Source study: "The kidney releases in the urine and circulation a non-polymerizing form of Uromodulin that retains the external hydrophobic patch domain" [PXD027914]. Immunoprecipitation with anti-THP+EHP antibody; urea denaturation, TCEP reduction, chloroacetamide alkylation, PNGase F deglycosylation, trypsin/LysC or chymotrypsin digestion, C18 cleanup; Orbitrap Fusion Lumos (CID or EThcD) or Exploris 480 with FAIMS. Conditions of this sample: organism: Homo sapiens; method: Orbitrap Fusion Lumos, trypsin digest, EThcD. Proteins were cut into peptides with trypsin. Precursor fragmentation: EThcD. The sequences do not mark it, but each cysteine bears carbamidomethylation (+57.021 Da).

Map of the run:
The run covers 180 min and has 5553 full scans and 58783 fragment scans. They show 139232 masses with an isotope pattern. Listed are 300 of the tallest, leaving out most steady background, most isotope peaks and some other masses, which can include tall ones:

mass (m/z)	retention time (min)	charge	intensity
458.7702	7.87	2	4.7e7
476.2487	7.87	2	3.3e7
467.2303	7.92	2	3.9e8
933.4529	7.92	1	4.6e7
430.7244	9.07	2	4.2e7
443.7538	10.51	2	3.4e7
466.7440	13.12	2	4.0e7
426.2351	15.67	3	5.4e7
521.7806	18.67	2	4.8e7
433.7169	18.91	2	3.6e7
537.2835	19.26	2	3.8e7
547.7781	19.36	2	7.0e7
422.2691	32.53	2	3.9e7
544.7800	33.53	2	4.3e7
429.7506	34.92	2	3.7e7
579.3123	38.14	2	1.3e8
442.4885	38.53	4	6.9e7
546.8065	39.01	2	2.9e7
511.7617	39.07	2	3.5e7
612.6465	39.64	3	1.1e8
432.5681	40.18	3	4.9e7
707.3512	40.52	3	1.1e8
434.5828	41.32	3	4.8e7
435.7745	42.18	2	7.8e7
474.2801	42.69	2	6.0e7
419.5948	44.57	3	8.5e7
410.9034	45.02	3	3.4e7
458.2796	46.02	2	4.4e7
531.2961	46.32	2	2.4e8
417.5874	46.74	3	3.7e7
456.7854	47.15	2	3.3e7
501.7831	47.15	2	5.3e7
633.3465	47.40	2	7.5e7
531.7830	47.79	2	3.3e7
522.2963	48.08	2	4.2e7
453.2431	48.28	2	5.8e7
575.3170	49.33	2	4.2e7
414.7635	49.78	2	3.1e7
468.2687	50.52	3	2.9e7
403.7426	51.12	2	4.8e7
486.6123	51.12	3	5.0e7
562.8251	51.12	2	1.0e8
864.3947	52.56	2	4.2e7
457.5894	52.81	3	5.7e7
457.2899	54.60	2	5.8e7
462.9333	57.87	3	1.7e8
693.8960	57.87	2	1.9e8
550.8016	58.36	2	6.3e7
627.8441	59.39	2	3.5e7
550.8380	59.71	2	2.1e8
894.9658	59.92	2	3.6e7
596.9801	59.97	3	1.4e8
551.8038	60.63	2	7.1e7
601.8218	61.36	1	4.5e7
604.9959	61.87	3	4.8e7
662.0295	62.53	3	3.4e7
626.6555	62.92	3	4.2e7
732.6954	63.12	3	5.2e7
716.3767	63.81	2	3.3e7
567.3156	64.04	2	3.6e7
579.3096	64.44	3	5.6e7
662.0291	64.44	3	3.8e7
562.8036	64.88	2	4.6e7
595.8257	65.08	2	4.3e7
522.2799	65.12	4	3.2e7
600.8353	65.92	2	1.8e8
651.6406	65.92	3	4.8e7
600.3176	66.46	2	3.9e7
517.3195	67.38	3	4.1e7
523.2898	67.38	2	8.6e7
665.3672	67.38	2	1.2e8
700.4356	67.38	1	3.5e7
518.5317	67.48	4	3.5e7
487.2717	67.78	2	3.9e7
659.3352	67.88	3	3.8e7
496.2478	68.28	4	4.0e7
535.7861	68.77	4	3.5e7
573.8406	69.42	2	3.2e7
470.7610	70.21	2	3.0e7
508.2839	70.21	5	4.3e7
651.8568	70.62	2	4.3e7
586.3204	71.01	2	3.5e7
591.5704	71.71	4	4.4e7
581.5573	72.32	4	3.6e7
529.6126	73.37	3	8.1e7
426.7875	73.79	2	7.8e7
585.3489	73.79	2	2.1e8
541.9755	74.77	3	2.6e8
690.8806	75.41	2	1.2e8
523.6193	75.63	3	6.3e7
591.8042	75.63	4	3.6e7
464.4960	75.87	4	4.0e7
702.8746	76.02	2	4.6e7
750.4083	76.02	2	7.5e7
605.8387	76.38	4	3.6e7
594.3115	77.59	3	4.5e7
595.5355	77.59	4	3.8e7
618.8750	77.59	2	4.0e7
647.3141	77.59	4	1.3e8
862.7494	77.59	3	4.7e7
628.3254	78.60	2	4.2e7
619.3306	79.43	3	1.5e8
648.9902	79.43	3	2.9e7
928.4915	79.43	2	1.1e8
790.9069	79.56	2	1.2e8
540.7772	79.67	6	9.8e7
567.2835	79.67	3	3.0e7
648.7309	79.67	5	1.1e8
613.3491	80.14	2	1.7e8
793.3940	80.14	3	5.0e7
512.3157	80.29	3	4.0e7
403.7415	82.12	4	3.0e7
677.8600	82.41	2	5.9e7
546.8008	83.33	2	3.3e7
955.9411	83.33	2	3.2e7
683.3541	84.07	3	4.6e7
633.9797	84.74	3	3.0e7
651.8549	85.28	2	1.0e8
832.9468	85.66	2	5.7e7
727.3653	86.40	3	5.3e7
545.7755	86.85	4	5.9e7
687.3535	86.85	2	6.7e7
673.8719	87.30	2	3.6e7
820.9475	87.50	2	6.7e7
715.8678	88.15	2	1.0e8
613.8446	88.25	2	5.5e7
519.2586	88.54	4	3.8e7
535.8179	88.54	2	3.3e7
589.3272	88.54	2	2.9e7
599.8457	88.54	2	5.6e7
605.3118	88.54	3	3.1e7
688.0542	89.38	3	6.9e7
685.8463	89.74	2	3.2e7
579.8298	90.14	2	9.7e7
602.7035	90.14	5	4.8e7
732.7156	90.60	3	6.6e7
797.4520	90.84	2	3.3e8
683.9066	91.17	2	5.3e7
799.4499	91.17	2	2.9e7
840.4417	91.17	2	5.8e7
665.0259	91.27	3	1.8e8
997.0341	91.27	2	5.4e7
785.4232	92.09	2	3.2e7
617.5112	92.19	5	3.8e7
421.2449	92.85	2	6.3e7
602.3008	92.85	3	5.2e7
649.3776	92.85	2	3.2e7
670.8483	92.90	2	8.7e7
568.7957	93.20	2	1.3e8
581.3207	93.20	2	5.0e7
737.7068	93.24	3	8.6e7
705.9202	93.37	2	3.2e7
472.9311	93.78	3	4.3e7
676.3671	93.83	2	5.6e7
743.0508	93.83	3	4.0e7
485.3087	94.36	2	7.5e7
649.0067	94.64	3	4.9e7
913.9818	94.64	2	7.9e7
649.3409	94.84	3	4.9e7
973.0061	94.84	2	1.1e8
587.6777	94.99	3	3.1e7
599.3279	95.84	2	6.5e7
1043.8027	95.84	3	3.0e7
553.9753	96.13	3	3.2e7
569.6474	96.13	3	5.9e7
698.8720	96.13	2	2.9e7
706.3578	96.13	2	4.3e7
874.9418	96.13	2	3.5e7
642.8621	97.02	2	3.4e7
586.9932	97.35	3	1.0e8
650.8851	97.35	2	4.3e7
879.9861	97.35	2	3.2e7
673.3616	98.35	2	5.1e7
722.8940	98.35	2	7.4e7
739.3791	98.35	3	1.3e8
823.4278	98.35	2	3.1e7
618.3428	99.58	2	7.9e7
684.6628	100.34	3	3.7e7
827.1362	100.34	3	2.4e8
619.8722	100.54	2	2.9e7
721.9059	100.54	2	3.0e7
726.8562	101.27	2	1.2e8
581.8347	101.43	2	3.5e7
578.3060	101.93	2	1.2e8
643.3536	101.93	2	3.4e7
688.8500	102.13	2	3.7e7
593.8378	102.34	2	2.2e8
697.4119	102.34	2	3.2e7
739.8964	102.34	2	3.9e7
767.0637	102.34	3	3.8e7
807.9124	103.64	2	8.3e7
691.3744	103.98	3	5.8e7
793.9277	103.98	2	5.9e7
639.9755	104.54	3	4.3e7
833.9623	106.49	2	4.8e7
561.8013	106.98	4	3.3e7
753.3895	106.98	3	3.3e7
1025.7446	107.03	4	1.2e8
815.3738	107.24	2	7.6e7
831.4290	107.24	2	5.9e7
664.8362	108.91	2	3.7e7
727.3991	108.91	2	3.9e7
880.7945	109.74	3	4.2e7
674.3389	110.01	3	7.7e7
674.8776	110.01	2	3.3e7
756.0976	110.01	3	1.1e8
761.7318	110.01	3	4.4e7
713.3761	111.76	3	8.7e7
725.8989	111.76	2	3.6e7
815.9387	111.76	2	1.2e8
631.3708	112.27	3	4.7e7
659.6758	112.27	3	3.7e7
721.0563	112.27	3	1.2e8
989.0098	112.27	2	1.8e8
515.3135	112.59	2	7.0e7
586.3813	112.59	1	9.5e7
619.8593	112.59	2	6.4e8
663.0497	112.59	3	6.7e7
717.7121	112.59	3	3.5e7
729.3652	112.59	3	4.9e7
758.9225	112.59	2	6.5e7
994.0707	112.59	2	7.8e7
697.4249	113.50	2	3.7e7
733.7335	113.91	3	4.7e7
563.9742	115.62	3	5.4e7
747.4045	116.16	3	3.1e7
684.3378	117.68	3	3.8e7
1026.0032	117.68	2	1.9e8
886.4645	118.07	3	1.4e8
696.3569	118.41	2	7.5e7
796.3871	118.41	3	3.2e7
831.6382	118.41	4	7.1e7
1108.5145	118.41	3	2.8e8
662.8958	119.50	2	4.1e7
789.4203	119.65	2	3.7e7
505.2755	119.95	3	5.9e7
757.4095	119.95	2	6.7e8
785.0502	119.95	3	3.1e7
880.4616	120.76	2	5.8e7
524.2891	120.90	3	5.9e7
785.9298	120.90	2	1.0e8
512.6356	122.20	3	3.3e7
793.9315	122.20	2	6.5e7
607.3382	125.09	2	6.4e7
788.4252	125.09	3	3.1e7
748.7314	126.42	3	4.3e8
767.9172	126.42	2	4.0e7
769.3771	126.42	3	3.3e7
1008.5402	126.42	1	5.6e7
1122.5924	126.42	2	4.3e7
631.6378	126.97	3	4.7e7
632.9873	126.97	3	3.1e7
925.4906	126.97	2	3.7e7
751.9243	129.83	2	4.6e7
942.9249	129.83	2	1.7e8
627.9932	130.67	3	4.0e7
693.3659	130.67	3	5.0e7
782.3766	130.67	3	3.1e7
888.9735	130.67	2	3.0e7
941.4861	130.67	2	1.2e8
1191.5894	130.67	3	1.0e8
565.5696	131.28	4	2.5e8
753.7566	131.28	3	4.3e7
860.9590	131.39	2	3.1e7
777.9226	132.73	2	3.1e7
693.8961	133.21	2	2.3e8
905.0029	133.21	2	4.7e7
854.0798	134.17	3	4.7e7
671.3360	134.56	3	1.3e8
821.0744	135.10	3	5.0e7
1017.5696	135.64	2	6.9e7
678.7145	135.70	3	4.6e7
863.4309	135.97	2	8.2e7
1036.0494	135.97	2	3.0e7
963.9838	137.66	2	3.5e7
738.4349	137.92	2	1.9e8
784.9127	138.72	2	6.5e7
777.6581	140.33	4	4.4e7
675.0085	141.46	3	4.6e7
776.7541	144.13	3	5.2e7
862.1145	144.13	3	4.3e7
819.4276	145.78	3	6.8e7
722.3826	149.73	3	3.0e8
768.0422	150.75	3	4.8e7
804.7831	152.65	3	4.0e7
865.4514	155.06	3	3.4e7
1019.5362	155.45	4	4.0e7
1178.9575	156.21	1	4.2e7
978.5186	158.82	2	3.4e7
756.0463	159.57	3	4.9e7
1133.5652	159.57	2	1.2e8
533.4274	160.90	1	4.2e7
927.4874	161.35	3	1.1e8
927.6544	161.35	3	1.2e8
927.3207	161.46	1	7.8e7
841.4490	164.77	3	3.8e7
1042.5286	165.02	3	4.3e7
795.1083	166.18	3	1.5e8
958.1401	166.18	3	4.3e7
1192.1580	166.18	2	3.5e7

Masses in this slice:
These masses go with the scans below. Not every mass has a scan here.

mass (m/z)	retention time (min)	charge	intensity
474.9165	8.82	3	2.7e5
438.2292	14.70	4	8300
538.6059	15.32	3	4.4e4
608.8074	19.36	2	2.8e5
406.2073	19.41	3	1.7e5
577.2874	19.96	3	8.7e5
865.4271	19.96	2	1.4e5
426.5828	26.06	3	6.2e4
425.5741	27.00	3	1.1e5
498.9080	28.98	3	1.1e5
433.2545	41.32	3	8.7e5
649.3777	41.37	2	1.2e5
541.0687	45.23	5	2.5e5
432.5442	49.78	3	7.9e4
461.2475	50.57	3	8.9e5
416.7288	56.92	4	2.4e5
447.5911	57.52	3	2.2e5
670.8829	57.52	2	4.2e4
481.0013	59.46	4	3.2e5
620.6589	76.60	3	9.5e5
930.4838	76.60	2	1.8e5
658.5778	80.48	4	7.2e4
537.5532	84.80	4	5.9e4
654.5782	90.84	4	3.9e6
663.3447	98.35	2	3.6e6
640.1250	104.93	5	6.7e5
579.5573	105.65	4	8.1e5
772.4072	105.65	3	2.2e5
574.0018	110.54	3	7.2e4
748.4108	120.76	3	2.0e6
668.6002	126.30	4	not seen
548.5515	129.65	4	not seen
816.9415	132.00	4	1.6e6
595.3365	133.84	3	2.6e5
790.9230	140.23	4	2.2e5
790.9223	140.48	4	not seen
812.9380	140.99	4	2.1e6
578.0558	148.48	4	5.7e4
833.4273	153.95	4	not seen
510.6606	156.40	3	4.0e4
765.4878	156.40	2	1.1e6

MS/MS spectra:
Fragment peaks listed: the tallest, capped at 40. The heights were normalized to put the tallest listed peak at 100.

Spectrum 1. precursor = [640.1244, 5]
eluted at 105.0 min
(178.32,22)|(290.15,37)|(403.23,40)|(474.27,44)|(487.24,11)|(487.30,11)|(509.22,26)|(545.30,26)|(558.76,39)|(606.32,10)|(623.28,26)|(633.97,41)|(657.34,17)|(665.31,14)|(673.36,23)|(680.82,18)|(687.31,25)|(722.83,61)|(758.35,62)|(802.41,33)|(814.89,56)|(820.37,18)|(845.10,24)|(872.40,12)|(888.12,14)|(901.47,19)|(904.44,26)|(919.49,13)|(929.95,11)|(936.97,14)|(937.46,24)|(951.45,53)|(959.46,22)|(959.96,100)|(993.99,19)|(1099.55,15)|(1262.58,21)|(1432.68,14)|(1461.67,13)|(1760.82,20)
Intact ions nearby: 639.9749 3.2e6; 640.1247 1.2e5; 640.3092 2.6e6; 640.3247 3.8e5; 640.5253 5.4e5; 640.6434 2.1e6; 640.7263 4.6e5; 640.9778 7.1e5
Putative IDs:
1. LFEEEEVSHDKDLLLGDEPLQGAEDLKK, probability 0.60
2. anything else, probability 0.40
Annotation:
mz,ion
487.30,z4
606.32,z11^2
919.49,z17^2
845.10,z23^3
888.12,z24^3 +E
665.31,c5
680.82,c11^2
993.99,c17^2
904.44,c24^3

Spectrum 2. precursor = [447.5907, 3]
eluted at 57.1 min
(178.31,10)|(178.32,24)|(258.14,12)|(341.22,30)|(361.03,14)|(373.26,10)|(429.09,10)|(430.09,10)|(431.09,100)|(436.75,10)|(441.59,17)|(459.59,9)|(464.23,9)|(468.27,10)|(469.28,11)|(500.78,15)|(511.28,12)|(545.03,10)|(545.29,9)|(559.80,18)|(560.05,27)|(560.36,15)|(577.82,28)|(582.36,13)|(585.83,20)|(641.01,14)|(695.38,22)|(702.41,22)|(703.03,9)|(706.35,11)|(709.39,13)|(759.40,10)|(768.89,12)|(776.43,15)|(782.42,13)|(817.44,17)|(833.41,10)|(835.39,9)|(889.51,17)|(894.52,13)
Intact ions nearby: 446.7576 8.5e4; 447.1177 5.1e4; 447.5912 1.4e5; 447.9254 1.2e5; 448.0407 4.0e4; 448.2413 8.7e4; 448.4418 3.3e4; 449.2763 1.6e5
Putative IDs:
1. GLKPFSELQPPK, probability 0.99
Annotation:
mz,ion
341.22,y3 +PPK
469.28,y4 +Q
582.36,y5 +L
585.83,y10^2
695.38,z6
782.42,z7 +S
577.82,z10^2 +KPF
759.40,b7
436.75,b8^2 +L
500.78,b9^2 +Q
560.36,c5
776.43,c7 +SE
889.51,c8 +L
441.59,parent-18^3

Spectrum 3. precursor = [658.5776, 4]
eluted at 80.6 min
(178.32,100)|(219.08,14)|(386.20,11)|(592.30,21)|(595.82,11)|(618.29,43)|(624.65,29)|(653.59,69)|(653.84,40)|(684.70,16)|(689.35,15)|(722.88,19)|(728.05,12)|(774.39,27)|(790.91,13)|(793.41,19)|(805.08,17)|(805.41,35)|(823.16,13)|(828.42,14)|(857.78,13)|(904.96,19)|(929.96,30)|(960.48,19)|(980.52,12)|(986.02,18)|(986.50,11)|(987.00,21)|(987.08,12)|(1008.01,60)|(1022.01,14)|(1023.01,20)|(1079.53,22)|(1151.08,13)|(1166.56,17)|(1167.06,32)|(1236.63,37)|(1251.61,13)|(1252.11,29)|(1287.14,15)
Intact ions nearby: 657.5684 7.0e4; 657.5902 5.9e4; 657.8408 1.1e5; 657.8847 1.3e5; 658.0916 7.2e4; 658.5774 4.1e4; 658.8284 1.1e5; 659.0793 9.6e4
Putative IDs:
1. AM[Oxidation]PAVDRDYYLNRPLSFDSSAVK, probability 0.90
Annotation:
mz,ion
805.08,y21^3
595.82,z11^2
790.91,z14^2 +YLN
929.96,z16^2 +DY
1008.01,z17^2 +R
219.08,b2 +AM[Oxidation]
618.29,c6
774.39,c7 +R
904.96,c15^2
1022.01,c17^2 +SF
1079.53,c18^2 +D
1166.56,c20^2 +SS
1251.61,c22^2 +AV
805.41,y21^3 13C
1167.06,c20^2 13C
1252.11,c22^2 13C

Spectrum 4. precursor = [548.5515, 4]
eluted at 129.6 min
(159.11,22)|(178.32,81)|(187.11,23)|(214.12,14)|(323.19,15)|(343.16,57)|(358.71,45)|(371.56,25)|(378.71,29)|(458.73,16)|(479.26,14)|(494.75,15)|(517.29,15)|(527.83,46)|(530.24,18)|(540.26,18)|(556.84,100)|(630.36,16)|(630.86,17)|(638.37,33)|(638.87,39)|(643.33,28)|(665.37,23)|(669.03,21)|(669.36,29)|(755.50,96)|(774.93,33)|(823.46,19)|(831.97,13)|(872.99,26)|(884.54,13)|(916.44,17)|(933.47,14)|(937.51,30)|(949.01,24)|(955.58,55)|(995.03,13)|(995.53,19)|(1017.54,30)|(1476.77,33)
Putative IDs:
1. SVDEVLLCYPGILAVIHHR, probability 0.90
Annotation:
mz,ion
556.84,y10^2
371.56,y10^3
638.37,y11^2 +Y
479.26,y12^3 +C
774.93,y13^2 +L
669.03,y17^3
323.19,z5^2
358.71,z6^2 +A
630.36,z11^2
823.46,z14^2 +LLC
872.99,z15^2 +V
937.51,z16^2 +E
995.03,z17^2 +D
187.11,b2 +SV
530.24,b5 +DEV
643.33,b6 +L
916.44,b8 +LC
933.47,c8
1476.77,c13
949.01,c17^2
1017.54,c18^2 +H
159.11,a2
630.86,z11^2 13C
638.87,y11^2 13C
669.36,y17^3 13C
995.53,z17^2 13C

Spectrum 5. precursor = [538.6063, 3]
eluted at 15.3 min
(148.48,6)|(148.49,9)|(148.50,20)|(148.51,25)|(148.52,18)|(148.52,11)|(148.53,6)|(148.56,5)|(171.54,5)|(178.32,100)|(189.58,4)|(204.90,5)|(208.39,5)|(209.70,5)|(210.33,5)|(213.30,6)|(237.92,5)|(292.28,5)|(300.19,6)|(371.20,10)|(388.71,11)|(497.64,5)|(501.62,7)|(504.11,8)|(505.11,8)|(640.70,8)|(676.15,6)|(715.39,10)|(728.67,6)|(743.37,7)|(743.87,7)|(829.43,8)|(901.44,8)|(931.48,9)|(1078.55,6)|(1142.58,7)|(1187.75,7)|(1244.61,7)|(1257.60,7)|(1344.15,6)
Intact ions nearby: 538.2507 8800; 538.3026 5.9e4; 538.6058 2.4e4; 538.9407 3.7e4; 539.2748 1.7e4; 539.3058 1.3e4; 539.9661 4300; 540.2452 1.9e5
Putative IDs:
1. AGPQWQTNNKDQVK, probability 0.90
Annotation:
mz,ion
743.37,y12^2
715.39,z6
829.43,z7 +N
1244.61,z10 +WQT
371.20,c4
1142.58,c10
1257.60,c11 +D
931.48,z8+1
743.87,y12^2 13C

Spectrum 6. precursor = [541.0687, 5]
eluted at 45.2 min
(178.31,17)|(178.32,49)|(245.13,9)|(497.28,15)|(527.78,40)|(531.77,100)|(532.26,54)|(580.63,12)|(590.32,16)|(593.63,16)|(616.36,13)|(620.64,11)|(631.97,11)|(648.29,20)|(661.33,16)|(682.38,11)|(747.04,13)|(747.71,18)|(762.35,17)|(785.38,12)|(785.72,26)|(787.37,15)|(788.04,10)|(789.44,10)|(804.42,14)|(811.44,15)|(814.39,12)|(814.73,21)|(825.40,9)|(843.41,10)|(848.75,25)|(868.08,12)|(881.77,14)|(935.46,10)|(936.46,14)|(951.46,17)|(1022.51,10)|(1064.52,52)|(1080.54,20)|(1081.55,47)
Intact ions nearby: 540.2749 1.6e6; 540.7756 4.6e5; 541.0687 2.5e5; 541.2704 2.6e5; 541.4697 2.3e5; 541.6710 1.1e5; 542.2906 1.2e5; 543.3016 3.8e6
Putative IDs:
1. MISDNKHHDAEDIRVDDTHILAR, probability 0.99
Annotation:
mz,ion
590.32,z10^2
804.42,z14^2
620.64,z16^3 +HD
747.04,z19^3 +NKH
785.38,z20^3 +D
814.39,z21^3 +S
245.13,b2 +MI
843.41,c7
648.29,c11^2
762.35,c13^2 +DI
593.63,c15^3 +RV
631.97,c16^3 +D
787.37,c20^3
848.75,c22^3 +LA
785.72,z20^3 13C
814.73,z21^3 13C

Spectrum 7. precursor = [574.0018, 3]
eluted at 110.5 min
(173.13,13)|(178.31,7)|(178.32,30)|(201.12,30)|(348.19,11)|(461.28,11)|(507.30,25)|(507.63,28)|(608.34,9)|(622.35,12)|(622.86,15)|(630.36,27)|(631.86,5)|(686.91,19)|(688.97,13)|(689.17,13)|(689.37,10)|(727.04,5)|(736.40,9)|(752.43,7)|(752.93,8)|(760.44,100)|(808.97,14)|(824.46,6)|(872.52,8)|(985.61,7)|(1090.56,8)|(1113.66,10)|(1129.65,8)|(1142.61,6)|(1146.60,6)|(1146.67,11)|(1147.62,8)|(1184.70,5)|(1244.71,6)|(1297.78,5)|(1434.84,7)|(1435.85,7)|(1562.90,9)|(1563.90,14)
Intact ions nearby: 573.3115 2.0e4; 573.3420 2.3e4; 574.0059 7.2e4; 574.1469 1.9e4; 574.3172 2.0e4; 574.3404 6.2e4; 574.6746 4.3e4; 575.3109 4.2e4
Putative IDs:
1. SIFILPPSLQALHQR, probability 0.99
Annotation:
mz,ion
630.36,y11^2
686.91,y12^2 +I
760.44,y13^2 +F
507.30,y13^3
608.34,z5
736.40,z6 +Q
622.35,z11^2
808.97,z14^2 +IFI
201.12,b2 +SI
348.19,b3 +F
461.28,b4 +I
872.52,c8
985.61,c9 +L
1113.66,c10 +Q
1184.70,c11 +A
1297.78,c12 +L
1434.84,c13 +H
1562.90,c14 +Q
1244.71,z11+1
173.13,a2
507.63,y13^3 13C
622.86,z11^2 13C
1435.85,c13 13C
1563.90,c14 13C

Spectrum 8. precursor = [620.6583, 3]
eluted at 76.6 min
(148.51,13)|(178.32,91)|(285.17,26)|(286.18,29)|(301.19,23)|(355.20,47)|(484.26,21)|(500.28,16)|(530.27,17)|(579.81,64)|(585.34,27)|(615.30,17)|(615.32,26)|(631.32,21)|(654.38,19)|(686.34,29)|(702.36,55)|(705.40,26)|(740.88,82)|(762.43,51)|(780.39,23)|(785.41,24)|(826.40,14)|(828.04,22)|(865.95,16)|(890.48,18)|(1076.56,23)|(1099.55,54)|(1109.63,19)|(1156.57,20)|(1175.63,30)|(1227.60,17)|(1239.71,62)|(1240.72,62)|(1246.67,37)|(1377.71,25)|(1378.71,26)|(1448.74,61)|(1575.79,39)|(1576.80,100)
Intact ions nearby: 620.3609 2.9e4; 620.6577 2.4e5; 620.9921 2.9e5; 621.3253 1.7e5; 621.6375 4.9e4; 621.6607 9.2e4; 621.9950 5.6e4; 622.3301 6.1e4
Putative IDs:
1. YSIRPAGQWVAMAQGPK, probability 0.99
Annotation:
mz,ion
301.19,y3 +GPK
500.28,y5 +AQ
631.32,y6 +M
702.36,y7 +A
285.17,z3 +GPK
484.26,z5 +AQ
615.30,z6 +M
686.34,z7 +A
785.41,z8 +V
1099.55,z10 +QW
1156.57,z11 +G
1227.60,z12 +A
740.88,z14^2 +RP
530.27,b9^2
579.81,b10^2 +V
615.32,b11^2 +A
780.39,b14^2 +MAQ
705.40,c6
762.43,c7 +G
890.48,c8 +Q
1076.56,c9 +W
1175.63,c10 +V
1246.67,c11 +A
1377.71,c12 +M
1448.74,c13 +A
1576.80,c14 +Q
865.95,c16^2 +GP
286.18,z3+1
1575.79,c14-1
1378.71,c12 13C

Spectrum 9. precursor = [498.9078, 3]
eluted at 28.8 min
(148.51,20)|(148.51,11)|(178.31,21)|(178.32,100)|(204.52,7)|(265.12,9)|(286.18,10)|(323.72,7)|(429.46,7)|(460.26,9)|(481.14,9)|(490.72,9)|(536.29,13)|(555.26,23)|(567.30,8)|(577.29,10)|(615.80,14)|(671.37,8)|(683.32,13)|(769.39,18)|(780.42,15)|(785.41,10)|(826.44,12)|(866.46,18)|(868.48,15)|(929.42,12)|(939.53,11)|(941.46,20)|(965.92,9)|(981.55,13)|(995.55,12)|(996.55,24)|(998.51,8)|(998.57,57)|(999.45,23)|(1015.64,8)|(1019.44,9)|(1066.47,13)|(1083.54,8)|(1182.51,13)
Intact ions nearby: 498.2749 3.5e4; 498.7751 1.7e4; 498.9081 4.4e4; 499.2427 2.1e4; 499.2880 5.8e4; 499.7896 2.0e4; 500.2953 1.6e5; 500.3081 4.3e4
Putative IDs:
1. YTMAADMKHDIAK, probability 0.99
Annotation:
mz,ion
615.80,y11^2
567.30,z5
826.44,z7 +MK
941.46,z8 +D
1083.54,z10 +AA
265.12,b2 +YT
555.26,c5
929.42,c8 +DMK
1066.47,c9 +H
683.32,c12^2 +DIA

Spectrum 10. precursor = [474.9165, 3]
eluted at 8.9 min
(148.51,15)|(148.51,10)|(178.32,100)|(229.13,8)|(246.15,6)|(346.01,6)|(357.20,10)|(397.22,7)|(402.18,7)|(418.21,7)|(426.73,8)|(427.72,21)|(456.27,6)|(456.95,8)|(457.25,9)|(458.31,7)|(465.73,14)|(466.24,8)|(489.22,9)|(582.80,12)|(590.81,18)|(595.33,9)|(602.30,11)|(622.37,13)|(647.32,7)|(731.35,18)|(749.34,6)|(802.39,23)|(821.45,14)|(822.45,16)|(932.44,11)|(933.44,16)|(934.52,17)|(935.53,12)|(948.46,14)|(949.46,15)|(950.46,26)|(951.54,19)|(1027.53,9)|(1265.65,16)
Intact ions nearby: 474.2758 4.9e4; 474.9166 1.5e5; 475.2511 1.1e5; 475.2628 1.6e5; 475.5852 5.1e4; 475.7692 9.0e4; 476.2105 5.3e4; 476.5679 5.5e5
Putative IDs:
1. LEHKPAELSGGER, probability 0.99
Annotation:
mz,ion
418.21,y4
590.81,y11^2
402.18,z4
489.22,z5 +S
602.30,z6 +L
731.35,z7 +E
802.39,z8 +A
1027.53,z10 +KP
582.80,z11^2 +H
647.32,z12^2 +E
397.22,c3 +LEH
622.37,c5 +KP
822.45,c7 +AE
935.53,c8 +L
1265.65,c12

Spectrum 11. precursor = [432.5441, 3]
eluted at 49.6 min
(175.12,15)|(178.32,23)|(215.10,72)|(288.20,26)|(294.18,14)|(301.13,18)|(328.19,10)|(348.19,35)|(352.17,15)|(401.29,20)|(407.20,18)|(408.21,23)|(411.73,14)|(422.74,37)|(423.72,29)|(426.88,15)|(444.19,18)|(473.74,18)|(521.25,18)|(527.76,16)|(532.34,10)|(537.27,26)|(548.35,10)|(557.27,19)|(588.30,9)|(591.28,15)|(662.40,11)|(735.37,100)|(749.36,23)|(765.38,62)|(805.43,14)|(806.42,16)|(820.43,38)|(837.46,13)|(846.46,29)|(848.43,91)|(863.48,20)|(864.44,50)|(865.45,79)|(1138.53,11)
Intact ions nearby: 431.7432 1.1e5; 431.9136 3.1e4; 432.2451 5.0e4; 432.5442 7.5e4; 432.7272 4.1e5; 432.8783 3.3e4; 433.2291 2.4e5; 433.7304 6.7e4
Putative IDs:
1. YWSAIAEHYR, probability 0.60
2. anything else, probability 0.40
Annotation:
mz,ion
175.12,y1 +R
473.74,y8^2
1138.53,c9

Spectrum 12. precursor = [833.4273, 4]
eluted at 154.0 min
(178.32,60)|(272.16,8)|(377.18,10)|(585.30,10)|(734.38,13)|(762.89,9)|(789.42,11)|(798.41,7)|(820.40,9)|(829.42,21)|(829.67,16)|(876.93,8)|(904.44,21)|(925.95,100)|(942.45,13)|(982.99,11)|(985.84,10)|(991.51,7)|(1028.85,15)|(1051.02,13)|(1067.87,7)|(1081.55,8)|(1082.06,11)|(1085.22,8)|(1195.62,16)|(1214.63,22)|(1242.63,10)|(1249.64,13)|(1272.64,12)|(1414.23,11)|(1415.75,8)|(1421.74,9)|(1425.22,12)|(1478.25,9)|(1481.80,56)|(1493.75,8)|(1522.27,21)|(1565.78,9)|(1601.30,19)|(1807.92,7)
Putative IDs:
1. MVEELGLDLITHINPDGVAQNINPFTHGSAK, probability 0.99
Annotation:
mz,ion
876.93,y17^2
1421.74,y27^2
942.45,z9
585.30,z11^2 +NI
734.38,z14^2 +VAQ
762.89,z15^2 +G
820.40,z16^2 +D
925.95,z18^2 +NP
1051.02,z20^2 +HI
1478.25,z28^2
985.84,z28^3
1028.85,z29^3 +E
1214.63,b11
377.18,c3 +MVE
789.42,c7
904.44,c8 +D
1481.80,c13
1807.92,c16 +NPD
1082.06,c20^2
1195.62,c22^2 +NI
1425.22,c26^2
1493.75,c27^2 +H
1522.27,c28^2 +G
1565.78,c29^2 +S
1601.30,c30^2 +A
1067.87,c30^3
829.42,z8+1

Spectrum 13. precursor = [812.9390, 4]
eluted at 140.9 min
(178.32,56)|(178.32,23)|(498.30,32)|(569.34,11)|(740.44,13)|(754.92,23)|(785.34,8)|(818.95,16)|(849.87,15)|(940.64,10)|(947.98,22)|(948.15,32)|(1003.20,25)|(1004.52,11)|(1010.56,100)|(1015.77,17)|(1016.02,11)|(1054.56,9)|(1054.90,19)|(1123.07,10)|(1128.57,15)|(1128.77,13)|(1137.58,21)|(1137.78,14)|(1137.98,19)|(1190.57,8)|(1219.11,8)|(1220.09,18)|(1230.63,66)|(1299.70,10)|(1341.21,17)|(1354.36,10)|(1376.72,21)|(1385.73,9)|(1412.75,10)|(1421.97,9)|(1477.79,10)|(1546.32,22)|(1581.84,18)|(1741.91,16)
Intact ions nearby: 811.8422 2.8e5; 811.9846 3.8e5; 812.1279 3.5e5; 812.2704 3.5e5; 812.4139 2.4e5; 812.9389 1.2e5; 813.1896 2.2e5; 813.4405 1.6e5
Putative IDs:
1. AGPALAAGCTMVIKPASQTPFSALALVELAHR, probability 0.90
Annotation:
mz,ion
754.92,z14^2
818.95,z15^2 +Q
1010.56,z19^2
1341.21,z25^2
1376.72,z26^2 +A
1003.20,z29^3 +ALA
1054.56,z31^3 +GP
498.30,c6
569.34,c7 +A
1230.63,c13
1741.91,c18
1123.07,c23^2
1385.73,c28^2
1477.79,c30^2 +LA
1546.32,c31^2 +H
1054.90,z31^3 13C

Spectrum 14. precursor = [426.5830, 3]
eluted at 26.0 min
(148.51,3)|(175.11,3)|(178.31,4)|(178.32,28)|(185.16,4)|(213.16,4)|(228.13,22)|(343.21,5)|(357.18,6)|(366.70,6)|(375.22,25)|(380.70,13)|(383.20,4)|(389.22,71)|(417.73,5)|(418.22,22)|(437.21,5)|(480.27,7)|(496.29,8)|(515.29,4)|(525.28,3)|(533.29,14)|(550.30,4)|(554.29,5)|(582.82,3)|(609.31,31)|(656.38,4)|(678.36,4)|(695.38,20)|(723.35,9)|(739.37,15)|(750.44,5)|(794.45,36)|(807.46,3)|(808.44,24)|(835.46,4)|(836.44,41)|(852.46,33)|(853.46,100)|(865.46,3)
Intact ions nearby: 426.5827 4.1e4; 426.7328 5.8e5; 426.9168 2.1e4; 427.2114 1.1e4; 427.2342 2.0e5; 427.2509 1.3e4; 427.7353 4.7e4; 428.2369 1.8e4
Putative IDs:
1. LVAANHNQLGLK, probability 0.90
Annotation:
mz,ion
533.29,y10^2
582.82,y11^2 +V
656.38,z6
525.28,z10^2
213.16,b2 +LV
865.46,c8
794.45,z7+1
185.16,a2
Looks chimeric with: LNELHAVG, charge 2, m/z 426.73; its peaks: y2 175.11, b2 228.13, b3 357.18, y4 383.20, y5 496.29, b6 678.36, y7 739.37

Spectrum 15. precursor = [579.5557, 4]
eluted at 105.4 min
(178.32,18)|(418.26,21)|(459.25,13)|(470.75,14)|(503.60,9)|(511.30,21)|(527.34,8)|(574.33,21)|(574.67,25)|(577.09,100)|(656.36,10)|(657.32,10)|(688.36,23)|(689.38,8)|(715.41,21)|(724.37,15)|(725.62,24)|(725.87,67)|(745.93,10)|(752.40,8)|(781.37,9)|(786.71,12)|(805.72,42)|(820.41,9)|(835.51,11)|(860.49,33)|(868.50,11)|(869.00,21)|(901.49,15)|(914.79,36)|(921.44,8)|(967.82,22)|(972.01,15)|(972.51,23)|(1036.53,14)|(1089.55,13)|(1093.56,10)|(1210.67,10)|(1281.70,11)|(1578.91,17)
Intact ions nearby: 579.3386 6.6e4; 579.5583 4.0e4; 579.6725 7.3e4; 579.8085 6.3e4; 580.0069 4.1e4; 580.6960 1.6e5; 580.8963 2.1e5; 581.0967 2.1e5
Putative IDs:
1. LNEHGYIIPGLGDAGDKIFGTK, probability 0.90
Annotation:
mz,ion
688.36,y14^2
459.25,y14^3
972.01,z19^2
1036.53,z20^2 +E
470.75,b8^2
725.87,b14^2
1281.70,c12
820.41,c16^2
1093.56,c21^2
972.51,z19^2 13C

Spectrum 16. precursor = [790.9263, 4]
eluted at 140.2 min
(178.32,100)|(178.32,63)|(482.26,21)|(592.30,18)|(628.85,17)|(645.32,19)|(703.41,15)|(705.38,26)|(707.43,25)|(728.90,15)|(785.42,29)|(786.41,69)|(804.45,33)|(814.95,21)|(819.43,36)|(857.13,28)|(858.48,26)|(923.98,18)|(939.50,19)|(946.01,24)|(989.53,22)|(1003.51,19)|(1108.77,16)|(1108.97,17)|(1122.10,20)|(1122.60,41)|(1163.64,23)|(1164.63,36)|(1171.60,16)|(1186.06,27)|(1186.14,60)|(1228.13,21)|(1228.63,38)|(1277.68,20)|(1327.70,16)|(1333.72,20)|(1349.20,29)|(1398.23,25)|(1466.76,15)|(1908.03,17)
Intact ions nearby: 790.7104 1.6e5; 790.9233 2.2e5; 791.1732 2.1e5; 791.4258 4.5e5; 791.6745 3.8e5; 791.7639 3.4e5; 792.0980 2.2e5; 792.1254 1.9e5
Putative IDs:
1. TTEFLLVPYFGACIHVPPPPSNQIVHVK, probability 0.90
Annotation:
mz,ion
786.41,y21^3
819.43,y22^3 +V
857.13,y23^3 +L
707.43,z6
1333.72,z24^2
592.30,b5
705.38,b6 +L
804.45,b7 +V
1228.13,c22^2
1398.23,c25^2 +QIV
1466.76,c26^2 +H
1228.63,c22^2 13C

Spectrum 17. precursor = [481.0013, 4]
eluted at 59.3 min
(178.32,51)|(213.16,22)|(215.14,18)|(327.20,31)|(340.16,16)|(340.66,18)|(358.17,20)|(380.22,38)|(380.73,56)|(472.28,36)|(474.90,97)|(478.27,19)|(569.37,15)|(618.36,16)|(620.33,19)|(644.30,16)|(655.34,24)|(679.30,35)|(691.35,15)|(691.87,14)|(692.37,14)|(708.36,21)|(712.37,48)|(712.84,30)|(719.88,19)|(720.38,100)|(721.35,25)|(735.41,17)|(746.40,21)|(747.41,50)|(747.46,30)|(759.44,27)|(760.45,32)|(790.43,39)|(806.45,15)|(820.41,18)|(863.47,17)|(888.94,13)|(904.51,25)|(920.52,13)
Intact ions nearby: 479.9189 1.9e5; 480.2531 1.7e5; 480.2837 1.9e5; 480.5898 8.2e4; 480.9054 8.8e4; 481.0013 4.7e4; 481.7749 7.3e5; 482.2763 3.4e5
Putative IDs:
1. KHDIDFEVLTAGEYKR, probability 0.60
2. anything else, probability 0.40
Annotation:
mz,ion
820.41,z14^2
888.94,z15^2 +H
655.34,b12-17^2
Looks chimeric with: VGAVSLNFR, charge 2, m/z 481.77; its peaks: b4 327.20, y6 735.41, y7 806.45, y8 863.47

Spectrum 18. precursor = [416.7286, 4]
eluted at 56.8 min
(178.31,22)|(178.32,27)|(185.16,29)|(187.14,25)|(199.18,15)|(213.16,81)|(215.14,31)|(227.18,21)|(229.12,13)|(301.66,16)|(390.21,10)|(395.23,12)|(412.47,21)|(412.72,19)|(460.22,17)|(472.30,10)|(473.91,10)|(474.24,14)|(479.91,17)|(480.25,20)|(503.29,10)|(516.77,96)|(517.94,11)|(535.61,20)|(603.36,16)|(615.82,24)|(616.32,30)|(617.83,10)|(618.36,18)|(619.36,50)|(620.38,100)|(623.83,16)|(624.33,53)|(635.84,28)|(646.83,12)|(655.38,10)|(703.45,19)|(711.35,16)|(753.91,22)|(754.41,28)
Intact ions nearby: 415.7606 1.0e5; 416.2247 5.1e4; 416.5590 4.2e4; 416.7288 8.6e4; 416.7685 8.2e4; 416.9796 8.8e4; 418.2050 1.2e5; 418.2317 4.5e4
Putative IDs:
1. LLELYNQELHHVR, probability 0.90
Annotation:
mz,ion
516.77,y8^2
479.91,y11^3 +ELY
395.23,z3 +HVR
646.83,z10^2
711.35,z11^2 +E
227.18,b2 +LL
635.84,c10^2
753.91,c12^2 +HV
199.18,a2
412.47,parent-17^4
412.72,parent-17^4 13C
480.25,y11^3 13C
754.41,c12^2 13C

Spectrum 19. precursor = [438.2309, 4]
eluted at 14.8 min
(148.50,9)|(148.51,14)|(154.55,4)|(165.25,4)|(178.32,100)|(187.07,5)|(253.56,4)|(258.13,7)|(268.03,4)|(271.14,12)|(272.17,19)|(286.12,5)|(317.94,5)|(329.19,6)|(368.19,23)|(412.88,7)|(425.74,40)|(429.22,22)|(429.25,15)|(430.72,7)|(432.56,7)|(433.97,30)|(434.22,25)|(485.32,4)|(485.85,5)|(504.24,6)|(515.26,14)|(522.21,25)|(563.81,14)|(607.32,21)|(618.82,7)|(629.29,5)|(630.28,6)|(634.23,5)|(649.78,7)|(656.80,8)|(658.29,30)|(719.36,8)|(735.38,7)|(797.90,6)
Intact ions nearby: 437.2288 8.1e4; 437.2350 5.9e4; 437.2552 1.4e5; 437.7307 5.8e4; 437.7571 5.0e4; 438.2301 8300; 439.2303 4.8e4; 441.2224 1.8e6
Putative IDs: none found

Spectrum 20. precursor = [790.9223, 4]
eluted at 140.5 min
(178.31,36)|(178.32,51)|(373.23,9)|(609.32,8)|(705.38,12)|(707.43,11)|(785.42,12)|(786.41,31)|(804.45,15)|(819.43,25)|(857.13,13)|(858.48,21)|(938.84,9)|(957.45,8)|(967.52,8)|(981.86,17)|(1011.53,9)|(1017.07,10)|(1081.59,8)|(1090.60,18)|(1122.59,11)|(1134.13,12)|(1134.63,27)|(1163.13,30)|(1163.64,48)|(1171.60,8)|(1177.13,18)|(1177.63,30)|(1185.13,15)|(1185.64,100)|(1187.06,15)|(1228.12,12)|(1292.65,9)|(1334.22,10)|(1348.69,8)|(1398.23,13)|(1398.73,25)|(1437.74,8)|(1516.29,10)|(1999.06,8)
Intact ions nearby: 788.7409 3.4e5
Same precursor as scan 16 and at about the same time. Shared peaks include scan 16's b6, b7, c22^2, c25^2, y21^3, y22^3, y23^3 and z6.
Putative IDs:
1. TTEFLLVPYFGACIHVPPPPSNQIVHVK, probability 0.90
Annotation:
mz,ion
786.41,y21^3
819.43,y22^3 +V
857.13,y23^3 +L
707.43,z6
967.52,z18^2
1122.59,z20^2 +YF
705.38,b6
804.45,b7 +V
609.32,c5
1081.59,c9
1228.12,c22^2
1348.69,c24^2 +QI
1398.23,c25^2 +V
1516.29,c27^2 +HV
1398.73,c25^2 13C

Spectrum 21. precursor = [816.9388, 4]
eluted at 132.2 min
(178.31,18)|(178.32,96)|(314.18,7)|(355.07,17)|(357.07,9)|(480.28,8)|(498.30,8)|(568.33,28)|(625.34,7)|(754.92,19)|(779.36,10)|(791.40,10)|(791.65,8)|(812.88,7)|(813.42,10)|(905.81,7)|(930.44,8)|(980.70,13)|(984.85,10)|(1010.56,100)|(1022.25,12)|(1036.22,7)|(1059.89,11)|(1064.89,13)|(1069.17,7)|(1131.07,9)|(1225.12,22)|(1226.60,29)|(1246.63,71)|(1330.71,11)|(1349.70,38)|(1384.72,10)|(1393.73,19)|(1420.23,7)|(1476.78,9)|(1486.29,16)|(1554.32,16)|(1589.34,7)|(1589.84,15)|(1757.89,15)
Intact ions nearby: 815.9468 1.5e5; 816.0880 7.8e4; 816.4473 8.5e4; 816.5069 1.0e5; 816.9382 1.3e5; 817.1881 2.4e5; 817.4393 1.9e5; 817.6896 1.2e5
Against scan 13, the neutral mass is about 16.00 Da heavier. Shared peaks include scan 13's c6, z14^2 and z19^2. Moved by the same mass, divided by the ion's charge: that scan's c13 to 1246.63, c18 to 1757.89, c23^2 to 1131.07, c28^2 to 1393.73, c31^2 to 1554.32.
Putative IDs:
1. AGPALAAGCTM[Oxidation]VIKPASQTPFSALALVELAHR, probability 0.90
Annotation:
mz,ion
625.34,y5
480.28,z4
754.92,z14^2
1010.56,z19^2
1384.72,z26^2
1420.23,z27^2 +A
1476.78,z28^2 +L
984.85,z28^3
1589.34,z31^2 +GPA
1059.89,z31^3
314.18,c4
498.30,c6 +LA
1246.63,c13
1757.89,c18
1131.07,c23^2
1393.73,c28^2
1554.32,c31^2 +LAH
568.33,c7-1
1589.84,z31^2 13C

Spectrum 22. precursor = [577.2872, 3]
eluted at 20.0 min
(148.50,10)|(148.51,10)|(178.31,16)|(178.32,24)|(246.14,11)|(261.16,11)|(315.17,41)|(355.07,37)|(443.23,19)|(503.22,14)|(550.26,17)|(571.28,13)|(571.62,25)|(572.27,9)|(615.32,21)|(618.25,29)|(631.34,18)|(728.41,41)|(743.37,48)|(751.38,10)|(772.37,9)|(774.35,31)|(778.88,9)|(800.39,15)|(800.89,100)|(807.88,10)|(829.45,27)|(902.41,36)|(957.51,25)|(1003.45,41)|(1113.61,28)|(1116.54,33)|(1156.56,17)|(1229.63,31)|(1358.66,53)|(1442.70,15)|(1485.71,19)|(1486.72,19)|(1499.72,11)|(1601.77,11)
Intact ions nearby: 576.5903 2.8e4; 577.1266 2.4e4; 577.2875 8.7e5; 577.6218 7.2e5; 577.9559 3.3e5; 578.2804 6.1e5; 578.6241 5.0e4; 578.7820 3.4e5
Putative IDs:
1. NNEQDRQTLLEQGGK, probability 0.99
Annotation:
mz,ion
261.16,y3 +GGK
631.34,y6 +LEQ
751.38,y13^2
615.32,z6
728.41,z7 +L
829.45,z8 +T
957.51,z9 +Q
1113.61,z10 +R
743.37,z13^2 +EQD
800.39,z14^2 +N
550.26,b9^2
503.22,c4
618.25,c5 +D
774.35,c6 +R
902.41,c7 +Q
1003.45,c8 +T
1116.54,c9 +L
1229.63,c10 +L
1358.66,c11 +E
1486.72,c12 +Q
772.37,c13^2 +G
800.89,c14^2 +G
246.14,z3+1
1485.71,c12-1
571.28,parent-18^3
571.62,parent-17^3

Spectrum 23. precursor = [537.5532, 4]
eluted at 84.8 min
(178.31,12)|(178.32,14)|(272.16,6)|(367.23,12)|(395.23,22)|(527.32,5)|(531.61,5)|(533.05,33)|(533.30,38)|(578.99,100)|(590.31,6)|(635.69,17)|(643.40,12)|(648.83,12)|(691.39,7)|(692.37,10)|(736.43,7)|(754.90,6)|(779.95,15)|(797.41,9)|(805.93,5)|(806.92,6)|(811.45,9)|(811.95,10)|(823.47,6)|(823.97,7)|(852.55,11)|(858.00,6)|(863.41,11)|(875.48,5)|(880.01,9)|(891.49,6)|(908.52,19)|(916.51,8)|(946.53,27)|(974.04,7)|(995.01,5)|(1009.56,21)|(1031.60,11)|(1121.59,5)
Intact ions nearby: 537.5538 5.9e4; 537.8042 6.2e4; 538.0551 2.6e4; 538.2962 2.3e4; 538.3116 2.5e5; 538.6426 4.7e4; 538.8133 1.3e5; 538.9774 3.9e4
Putative IDs:
1. ELGLPLIVKPAHEGSSIGMAK, probability 0.99
Annotation:
mz,ion
578.99,y17^3
635.69,y19^3 +GL
590.31,z6
863.41,z9 +EGS
648.83,z13^2
754.90,z15^2 +IV
811.45,z16^2 +L
916.51,z18^2 +LP
527.32,c5
852.55,c8 +LIV
643.40,c12^2
736.43,c14^2 +EG
779.95,c15^2 +S
823.47,c16^2 +S
880.01,c17^2 +I
908.52,c18^2 +G
974.04,c19^2 +M
395.23,b4-18
891.49,b18-17^2
272.16,a3
533.05,parent-18^4
533.30,parent-17^4
811.95,z16^2 13C
823.97,c16^2 13C

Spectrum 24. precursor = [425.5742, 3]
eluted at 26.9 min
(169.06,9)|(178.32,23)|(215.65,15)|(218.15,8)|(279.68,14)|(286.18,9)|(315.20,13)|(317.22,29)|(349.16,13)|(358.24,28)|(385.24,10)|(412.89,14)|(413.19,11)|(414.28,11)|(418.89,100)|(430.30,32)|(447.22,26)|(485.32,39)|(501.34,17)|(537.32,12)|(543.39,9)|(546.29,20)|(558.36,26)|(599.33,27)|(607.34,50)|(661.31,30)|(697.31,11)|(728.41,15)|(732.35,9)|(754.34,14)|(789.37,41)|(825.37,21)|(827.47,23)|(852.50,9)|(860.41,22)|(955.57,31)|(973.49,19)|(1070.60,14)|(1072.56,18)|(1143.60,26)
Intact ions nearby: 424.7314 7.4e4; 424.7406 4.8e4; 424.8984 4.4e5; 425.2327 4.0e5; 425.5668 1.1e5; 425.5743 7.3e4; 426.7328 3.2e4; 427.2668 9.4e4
Putative IDs:
1. NSVSPSISSLRK, probability 0.60
2. anything else, probability 0.40
Annotation:
mz,ion
537.32,y10^2
485.32,y4-18
Looks chimeric with: EGDKVDAGAIVAK, charge 3, m/z 424.90; its peaks: y2 218.15, y3 317.22, y4 430.30, y5 501.34, y6 558.36

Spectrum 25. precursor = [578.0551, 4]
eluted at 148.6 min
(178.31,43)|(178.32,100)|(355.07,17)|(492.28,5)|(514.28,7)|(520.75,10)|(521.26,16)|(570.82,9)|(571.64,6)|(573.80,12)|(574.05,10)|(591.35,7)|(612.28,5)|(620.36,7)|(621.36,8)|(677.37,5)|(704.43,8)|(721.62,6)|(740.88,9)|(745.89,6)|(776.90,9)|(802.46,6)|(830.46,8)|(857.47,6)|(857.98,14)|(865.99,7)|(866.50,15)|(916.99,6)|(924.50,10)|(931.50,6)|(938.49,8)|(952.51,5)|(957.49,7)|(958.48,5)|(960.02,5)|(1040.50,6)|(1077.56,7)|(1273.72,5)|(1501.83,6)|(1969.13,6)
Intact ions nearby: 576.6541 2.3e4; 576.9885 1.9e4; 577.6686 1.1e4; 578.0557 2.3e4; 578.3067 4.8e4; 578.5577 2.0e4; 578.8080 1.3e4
Putative IDs:
1. WGFAVIEHSLWHAIPNYLR, probability 0.90
Annotation:
mz,ion
924.50,y15^2
960.02,y16^2 +A
830.46,z7
677.37,z11^2
745.89,z12^2 +H
957.49,c8
740.88,c12^2
938.49,c16^2
573.80,parent-17^4
574.05,parent-17^4 13C

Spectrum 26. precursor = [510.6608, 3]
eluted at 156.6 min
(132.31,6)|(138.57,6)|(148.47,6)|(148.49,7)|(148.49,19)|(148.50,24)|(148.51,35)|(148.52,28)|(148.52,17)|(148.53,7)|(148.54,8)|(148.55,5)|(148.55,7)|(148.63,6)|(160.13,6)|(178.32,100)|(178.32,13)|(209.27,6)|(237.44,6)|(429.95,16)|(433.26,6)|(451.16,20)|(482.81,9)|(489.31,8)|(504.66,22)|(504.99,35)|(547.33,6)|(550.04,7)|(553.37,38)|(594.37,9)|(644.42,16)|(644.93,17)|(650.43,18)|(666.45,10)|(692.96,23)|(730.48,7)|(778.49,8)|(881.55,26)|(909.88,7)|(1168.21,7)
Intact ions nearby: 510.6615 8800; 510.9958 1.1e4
Putative IDs:
1. ELPLILGQLPVLPK, probability 0.90
Annotation:
mz,ion
553.37,y5
666.45,y6 +L
482.81,y9^2 +LGQ
644.42,y12^2 +PLI
429.95,y12^3
650.43,z6
778.49,z7 +Q
692.96,z13^2
881.55,c8
504.66,parent-18^3
504.99,parent-18^3 13C
644.93,y12^2 13C

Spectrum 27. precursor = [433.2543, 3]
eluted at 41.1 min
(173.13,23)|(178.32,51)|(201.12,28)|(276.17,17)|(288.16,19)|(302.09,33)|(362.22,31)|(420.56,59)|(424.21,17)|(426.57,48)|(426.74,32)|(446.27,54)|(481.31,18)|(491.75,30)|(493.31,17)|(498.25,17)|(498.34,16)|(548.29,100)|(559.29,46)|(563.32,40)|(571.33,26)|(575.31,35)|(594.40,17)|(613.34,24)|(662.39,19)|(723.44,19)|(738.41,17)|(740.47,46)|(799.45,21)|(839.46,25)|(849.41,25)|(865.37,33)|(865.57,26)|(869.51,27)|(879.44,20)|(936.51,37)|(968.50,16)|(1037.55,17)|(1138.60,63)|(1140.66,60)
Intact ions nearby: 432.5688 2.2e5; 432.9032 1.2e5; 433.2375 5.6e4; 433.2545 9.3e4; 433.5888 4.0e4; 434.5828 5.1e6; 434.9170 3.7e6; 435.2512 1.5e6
Putative IDs:
1. GVKPVLEEGLTR, probability 0.99
Annotation:
mz,ion
276.17,y2 +TR
446.27,y4 +GL
575.31,y5 +E
288.16,y5^2
571.33,y10^2
559.29,z5
563.32,z10^2
481.31,b5
594.40,b6 +L
723.44,b7 +E
362.22,b7^2
426.74,b8^2 +E
498.34,c5
740.47,c7 +LE
869.51,c8 +E
1140.66,c11 +GLT

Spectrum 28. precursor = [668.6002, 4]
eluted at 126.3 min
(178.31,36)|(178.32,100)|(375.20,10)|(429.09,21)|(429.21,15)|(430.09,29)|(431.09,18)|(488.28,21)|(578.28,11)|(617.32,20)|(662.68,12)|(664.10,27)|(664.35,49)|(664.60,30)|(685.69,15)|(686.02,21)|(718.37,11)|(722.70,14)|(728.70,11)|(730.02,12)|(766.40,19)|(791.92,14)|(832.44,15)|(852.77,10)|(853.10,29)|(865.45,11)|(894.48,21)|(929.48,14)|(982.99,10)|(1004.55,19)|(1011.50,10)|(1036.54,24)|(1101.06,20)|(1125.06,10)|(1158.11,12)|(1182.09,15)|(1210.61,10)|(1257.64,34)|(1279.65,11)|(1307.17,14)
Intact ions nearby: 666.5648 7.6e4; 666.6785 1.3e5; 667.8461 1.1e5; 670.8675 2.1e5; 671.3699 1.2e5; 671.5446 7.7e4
Putative IDs:
1. VHGLNLGADDYLAKPFELTELEAR, probability 0.99
Annotation:
mz,ion
375.20,y3 +EAR
488.28,y4 +L
617.32,y5 +E
718.37,y6 +T
832.44,z14^2
982.99,z17^2 +ADD
1011.50,z18^2 +G
1125.06,z20^2 +NL
852.77,z23^3 +HGL
578.28,b11^2
685.69,b19^3
728.70,b20^3 +E
766.40,b21^3 +L
894.48,c9
929.48,c17^2
1036.54,c19^2 +LT
1101.06,c20^2 +E
1257.64,c23^2 +LEA
664.10,parent-18^4
664.35,parent-17^4
664.60,parent-17^4 13C
686.02,b19^3 13C
853.10,z23^3 13C

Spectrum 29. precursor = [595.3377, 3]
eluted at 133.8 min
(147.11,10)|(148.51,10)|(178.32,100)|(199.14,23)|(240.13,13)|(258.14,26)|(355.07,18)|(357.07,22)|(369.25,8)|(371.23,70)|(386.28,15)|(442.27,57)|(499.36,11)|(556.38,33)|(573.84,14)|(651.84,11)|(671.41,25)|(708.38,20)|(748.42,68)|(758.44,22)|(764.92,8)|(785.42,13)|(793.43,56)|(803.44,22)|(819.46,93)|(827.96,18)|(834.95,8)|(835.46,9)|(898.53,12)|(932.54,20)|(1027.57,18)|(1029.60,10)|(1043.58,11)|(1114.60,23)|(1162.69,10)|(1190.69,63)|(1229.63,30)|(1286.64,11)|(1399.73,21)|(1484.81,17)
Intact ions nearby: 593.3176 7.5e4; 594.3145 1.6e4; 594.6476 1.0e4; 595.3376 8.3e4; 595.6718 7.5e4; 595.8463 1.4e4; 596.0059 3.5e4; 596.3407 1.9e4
Putative IDs:
1. VVGILGDSELYHALLGK, probability 0.99
Annotation:
mz,ion
147.11,y1 +K
651.84,y12^2
708.38,y13^2 +L
764.92,y14^2 +I
793.43,y15^2 +G
898.53,z8
1027.57,z9 +E
1114.60,z10 +S
1229.63,z11 +D
1286.64,z12 +G
1399.73,z13 +L
785.42,z15^2 +GI
834.95,z16^2 +V
199.14,b2 +VV
369.25,b4 +GI
386.28,c4
499.36,c5 +L
556.38,c6 +G
671.41,c7 +D
758.44,c8 +S
1484.81,c14
827.96,c16^2 +LG
835.46,z16^2 13C

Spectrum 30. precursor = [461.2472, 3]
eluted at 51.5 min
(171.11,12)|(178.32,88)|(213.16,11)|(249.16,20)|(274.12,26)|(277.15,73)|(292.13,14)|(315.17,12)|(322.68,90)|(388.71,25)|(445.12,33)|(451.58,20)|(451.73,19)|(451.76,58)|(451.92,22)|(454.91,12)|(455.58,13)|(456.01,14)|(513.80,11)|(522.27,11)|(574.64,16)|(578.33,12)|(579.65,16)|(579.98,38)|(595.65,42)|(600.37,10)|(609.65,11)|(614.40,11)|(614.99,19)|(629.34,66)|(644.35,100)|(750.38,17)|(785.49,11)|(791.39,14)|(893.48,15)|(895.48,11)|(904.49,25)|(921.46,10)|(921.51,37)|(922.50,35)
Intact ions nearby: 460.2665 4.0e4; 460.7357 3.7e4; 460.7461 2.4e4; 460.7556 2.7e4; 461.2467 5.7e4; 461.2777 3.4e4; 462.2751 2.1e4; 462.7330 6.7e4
Putative IDs: none found

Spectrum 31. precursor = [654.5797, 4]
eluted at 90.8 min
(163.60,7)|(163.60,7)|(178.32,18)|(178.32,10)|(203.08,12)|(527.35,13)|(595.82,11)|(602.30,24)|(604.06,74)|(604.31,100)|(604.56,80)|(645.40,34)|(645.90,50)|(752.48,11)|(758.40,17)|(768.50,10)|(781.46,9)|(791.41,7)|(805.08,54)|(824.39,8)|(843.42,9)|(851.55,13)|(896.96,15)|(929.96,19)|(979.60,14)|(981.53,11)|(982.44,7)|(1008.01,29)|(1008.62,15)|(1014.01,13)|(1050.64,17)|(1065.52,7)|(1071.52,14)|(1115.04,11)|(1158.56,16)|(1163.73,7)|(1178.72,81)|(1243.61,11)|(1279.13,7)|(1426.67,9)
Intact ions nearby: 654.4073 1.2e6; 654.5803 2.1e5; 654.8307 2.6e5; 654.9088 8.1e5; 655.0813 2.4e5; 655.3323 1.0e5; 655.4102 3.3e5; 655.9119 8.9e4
Relative to scan 3, this peptide measures about 15.99 Da lighter. Shared peaks include scan 3's y21^3, z11^2, z16^2 and z17^2. Shifted by that mass, divided by the ion's charge: scan 3's b2 to 203.08, c6 to 602.30, c7 to 758.40, c15^2 to 896.96, c17^2 to 1014.01.
Putative IDs:
1. AMPAVDRDYYLNRPLSFDSSAVK, probability 0.99
Annotation:
mz,ion
805.08,y21^3
604.06,y21^4
824.39,z8
595.82,z11^2 +RPL
929.96,z16^2
1008.01,z17^2 +R
1065.52,z18^2 +D
843.42,z22^3
203.08,b2 +AM
602.30,c6
758.40,c7 +R
1426.67,c12
896.96,c15^2 +RPL
1014.01,c17^2 +SF
1071.52,c18^2 +D
1115.04,c19^2 +S
1158.56,c20^2 +S
1243.61,c22^2 +AV
604.31,y21^4 13C
604.56,y21^4 13C2

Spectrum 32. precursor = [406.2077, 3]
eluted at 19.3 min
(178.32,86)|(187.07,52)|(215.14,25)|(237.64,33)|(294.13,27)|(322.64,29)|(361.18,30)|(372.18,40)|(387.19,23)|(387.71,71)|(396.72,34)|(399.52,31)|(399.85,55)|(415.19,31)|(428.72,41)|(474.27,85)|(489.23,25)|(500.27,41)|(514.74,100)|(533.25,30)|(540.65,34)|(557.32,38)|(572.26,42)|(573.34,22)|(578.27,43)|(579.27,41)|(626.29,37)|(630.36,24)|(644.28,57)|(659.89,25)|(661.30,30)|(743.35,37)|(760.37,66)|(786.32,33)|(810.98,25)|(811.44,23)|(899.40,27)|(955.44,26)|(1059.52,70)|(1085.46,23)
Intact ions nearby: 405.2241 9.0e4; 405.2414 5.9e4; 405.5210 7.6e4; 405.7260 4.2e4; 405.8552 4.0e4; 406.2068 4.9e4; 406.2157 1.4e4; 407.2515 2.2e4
Putative IDs:
1. HSYQAGVLEGR, probability 0.99
Annotation:
mz,ion
361.18,y3 +EGR
474.27,y4 +L
237.64,y4^2
573.34,y5 +V
630.36,y6 +G
557.32,z5
294.13,b5^2
644.28,b6 +G
322.64,b6^2
743.35,b7 +V
372.18,b7^2
428.72,b8^2 +L
533.25,c4
661.30,c6 +AG
760.37,c7 +V
1059.52,c10 +LEG
811.44,y8-18
187.07,EG internal

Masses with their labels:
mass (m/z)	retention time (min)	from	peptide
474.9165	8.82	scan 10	LEHKPAELSGGER
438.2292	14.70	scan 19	unassigned
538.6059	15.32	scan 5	AGPQWQTNNKDQVK
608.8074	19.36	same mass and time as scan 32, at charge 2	HSYQAGVLEGR
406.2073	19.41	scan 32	HSYQAGVLEGR
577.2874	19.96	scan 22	NNEQDRQTLLEQGGK
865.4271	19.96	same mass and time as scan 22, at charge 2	NNEQDRQTLLEQGGK
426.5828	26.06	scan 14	LVAANHNQLGLK
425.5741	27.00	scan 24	NSVSPSISSLRK (uncertain)
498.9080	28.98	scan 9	YTMAADMKHDIAK
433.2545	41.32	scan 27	GVKPVLEEGLTR
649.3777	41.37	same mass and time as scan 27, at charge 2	GVKPVLEEGLTR
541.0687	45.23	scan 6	MISDNKHHDAEDIRVDDTHILAR
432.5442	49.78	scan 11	YWSAIAEHYR (uncertain)
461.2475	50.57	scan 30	unassigned
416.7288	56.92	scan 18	LLELYNQELHHVR
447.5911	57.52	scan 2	GLKPFSELQPPK
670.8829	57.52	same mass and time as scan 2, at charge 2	GLKPFSELQPPK
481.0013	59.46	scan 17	KHDIDFEVLTAGEYKR (uncertain)
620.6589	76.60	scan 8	YSIRPAGQWVAMAQGPK
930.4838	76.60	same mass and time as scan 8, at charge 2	YSIRPAGQWVAMAQGPK
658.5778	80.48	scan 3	AM[Oxidation]PAVDRDYYLNRPLSFDSSAVK
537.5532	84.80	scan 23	ELGLPLIVKPAHEGSSIGMAK
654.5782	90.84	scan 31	AMPAVDRDYYLNRPLSFDSSAVK
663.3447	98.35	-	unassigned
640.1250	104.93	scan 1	LFEEEEVSHDKDLLLGDEPLQGAEDLKK (uncertain)
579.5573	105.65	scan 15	LNEHGYIIPGLGDAGDKIFGTK
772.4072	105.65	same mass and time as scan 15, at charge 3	LNEHGYIIPGLGDAGDKIFGTK
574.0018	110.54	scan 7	SIFILPPSLQALHQR
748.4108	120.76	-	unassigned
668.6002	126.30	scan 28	VHGLNLGADDYLAKPFELTELEAR
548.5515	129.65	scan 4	SVDEVLLCYPGILAVIHHR
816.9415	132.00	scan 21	AGPALAAGCTM[Oxidation]VIKPASQTPFSALALVELAHR
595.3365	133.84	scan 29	VVGILGDSELYHALLGK
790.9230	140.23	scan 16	TTEFLLVPYFGACIHVPPPPSNQIVHVK
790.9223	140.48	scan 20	TTEFLLVPYFGACIHVPPPPSNQIVHVK
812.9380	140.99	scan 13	AGPALAAGCTMVIKPASQTPFSALALVELAHR
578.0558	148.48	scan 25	WGFAVIEHSLWHAIPNYLR
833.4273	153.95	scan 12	MVEELGLDLITHINPDGVAQNINPFTHGSAK
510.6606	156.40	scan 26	ELPLILGQLPVLPK
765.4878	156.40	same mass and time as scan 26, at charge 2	ELPLILGQLPVLPK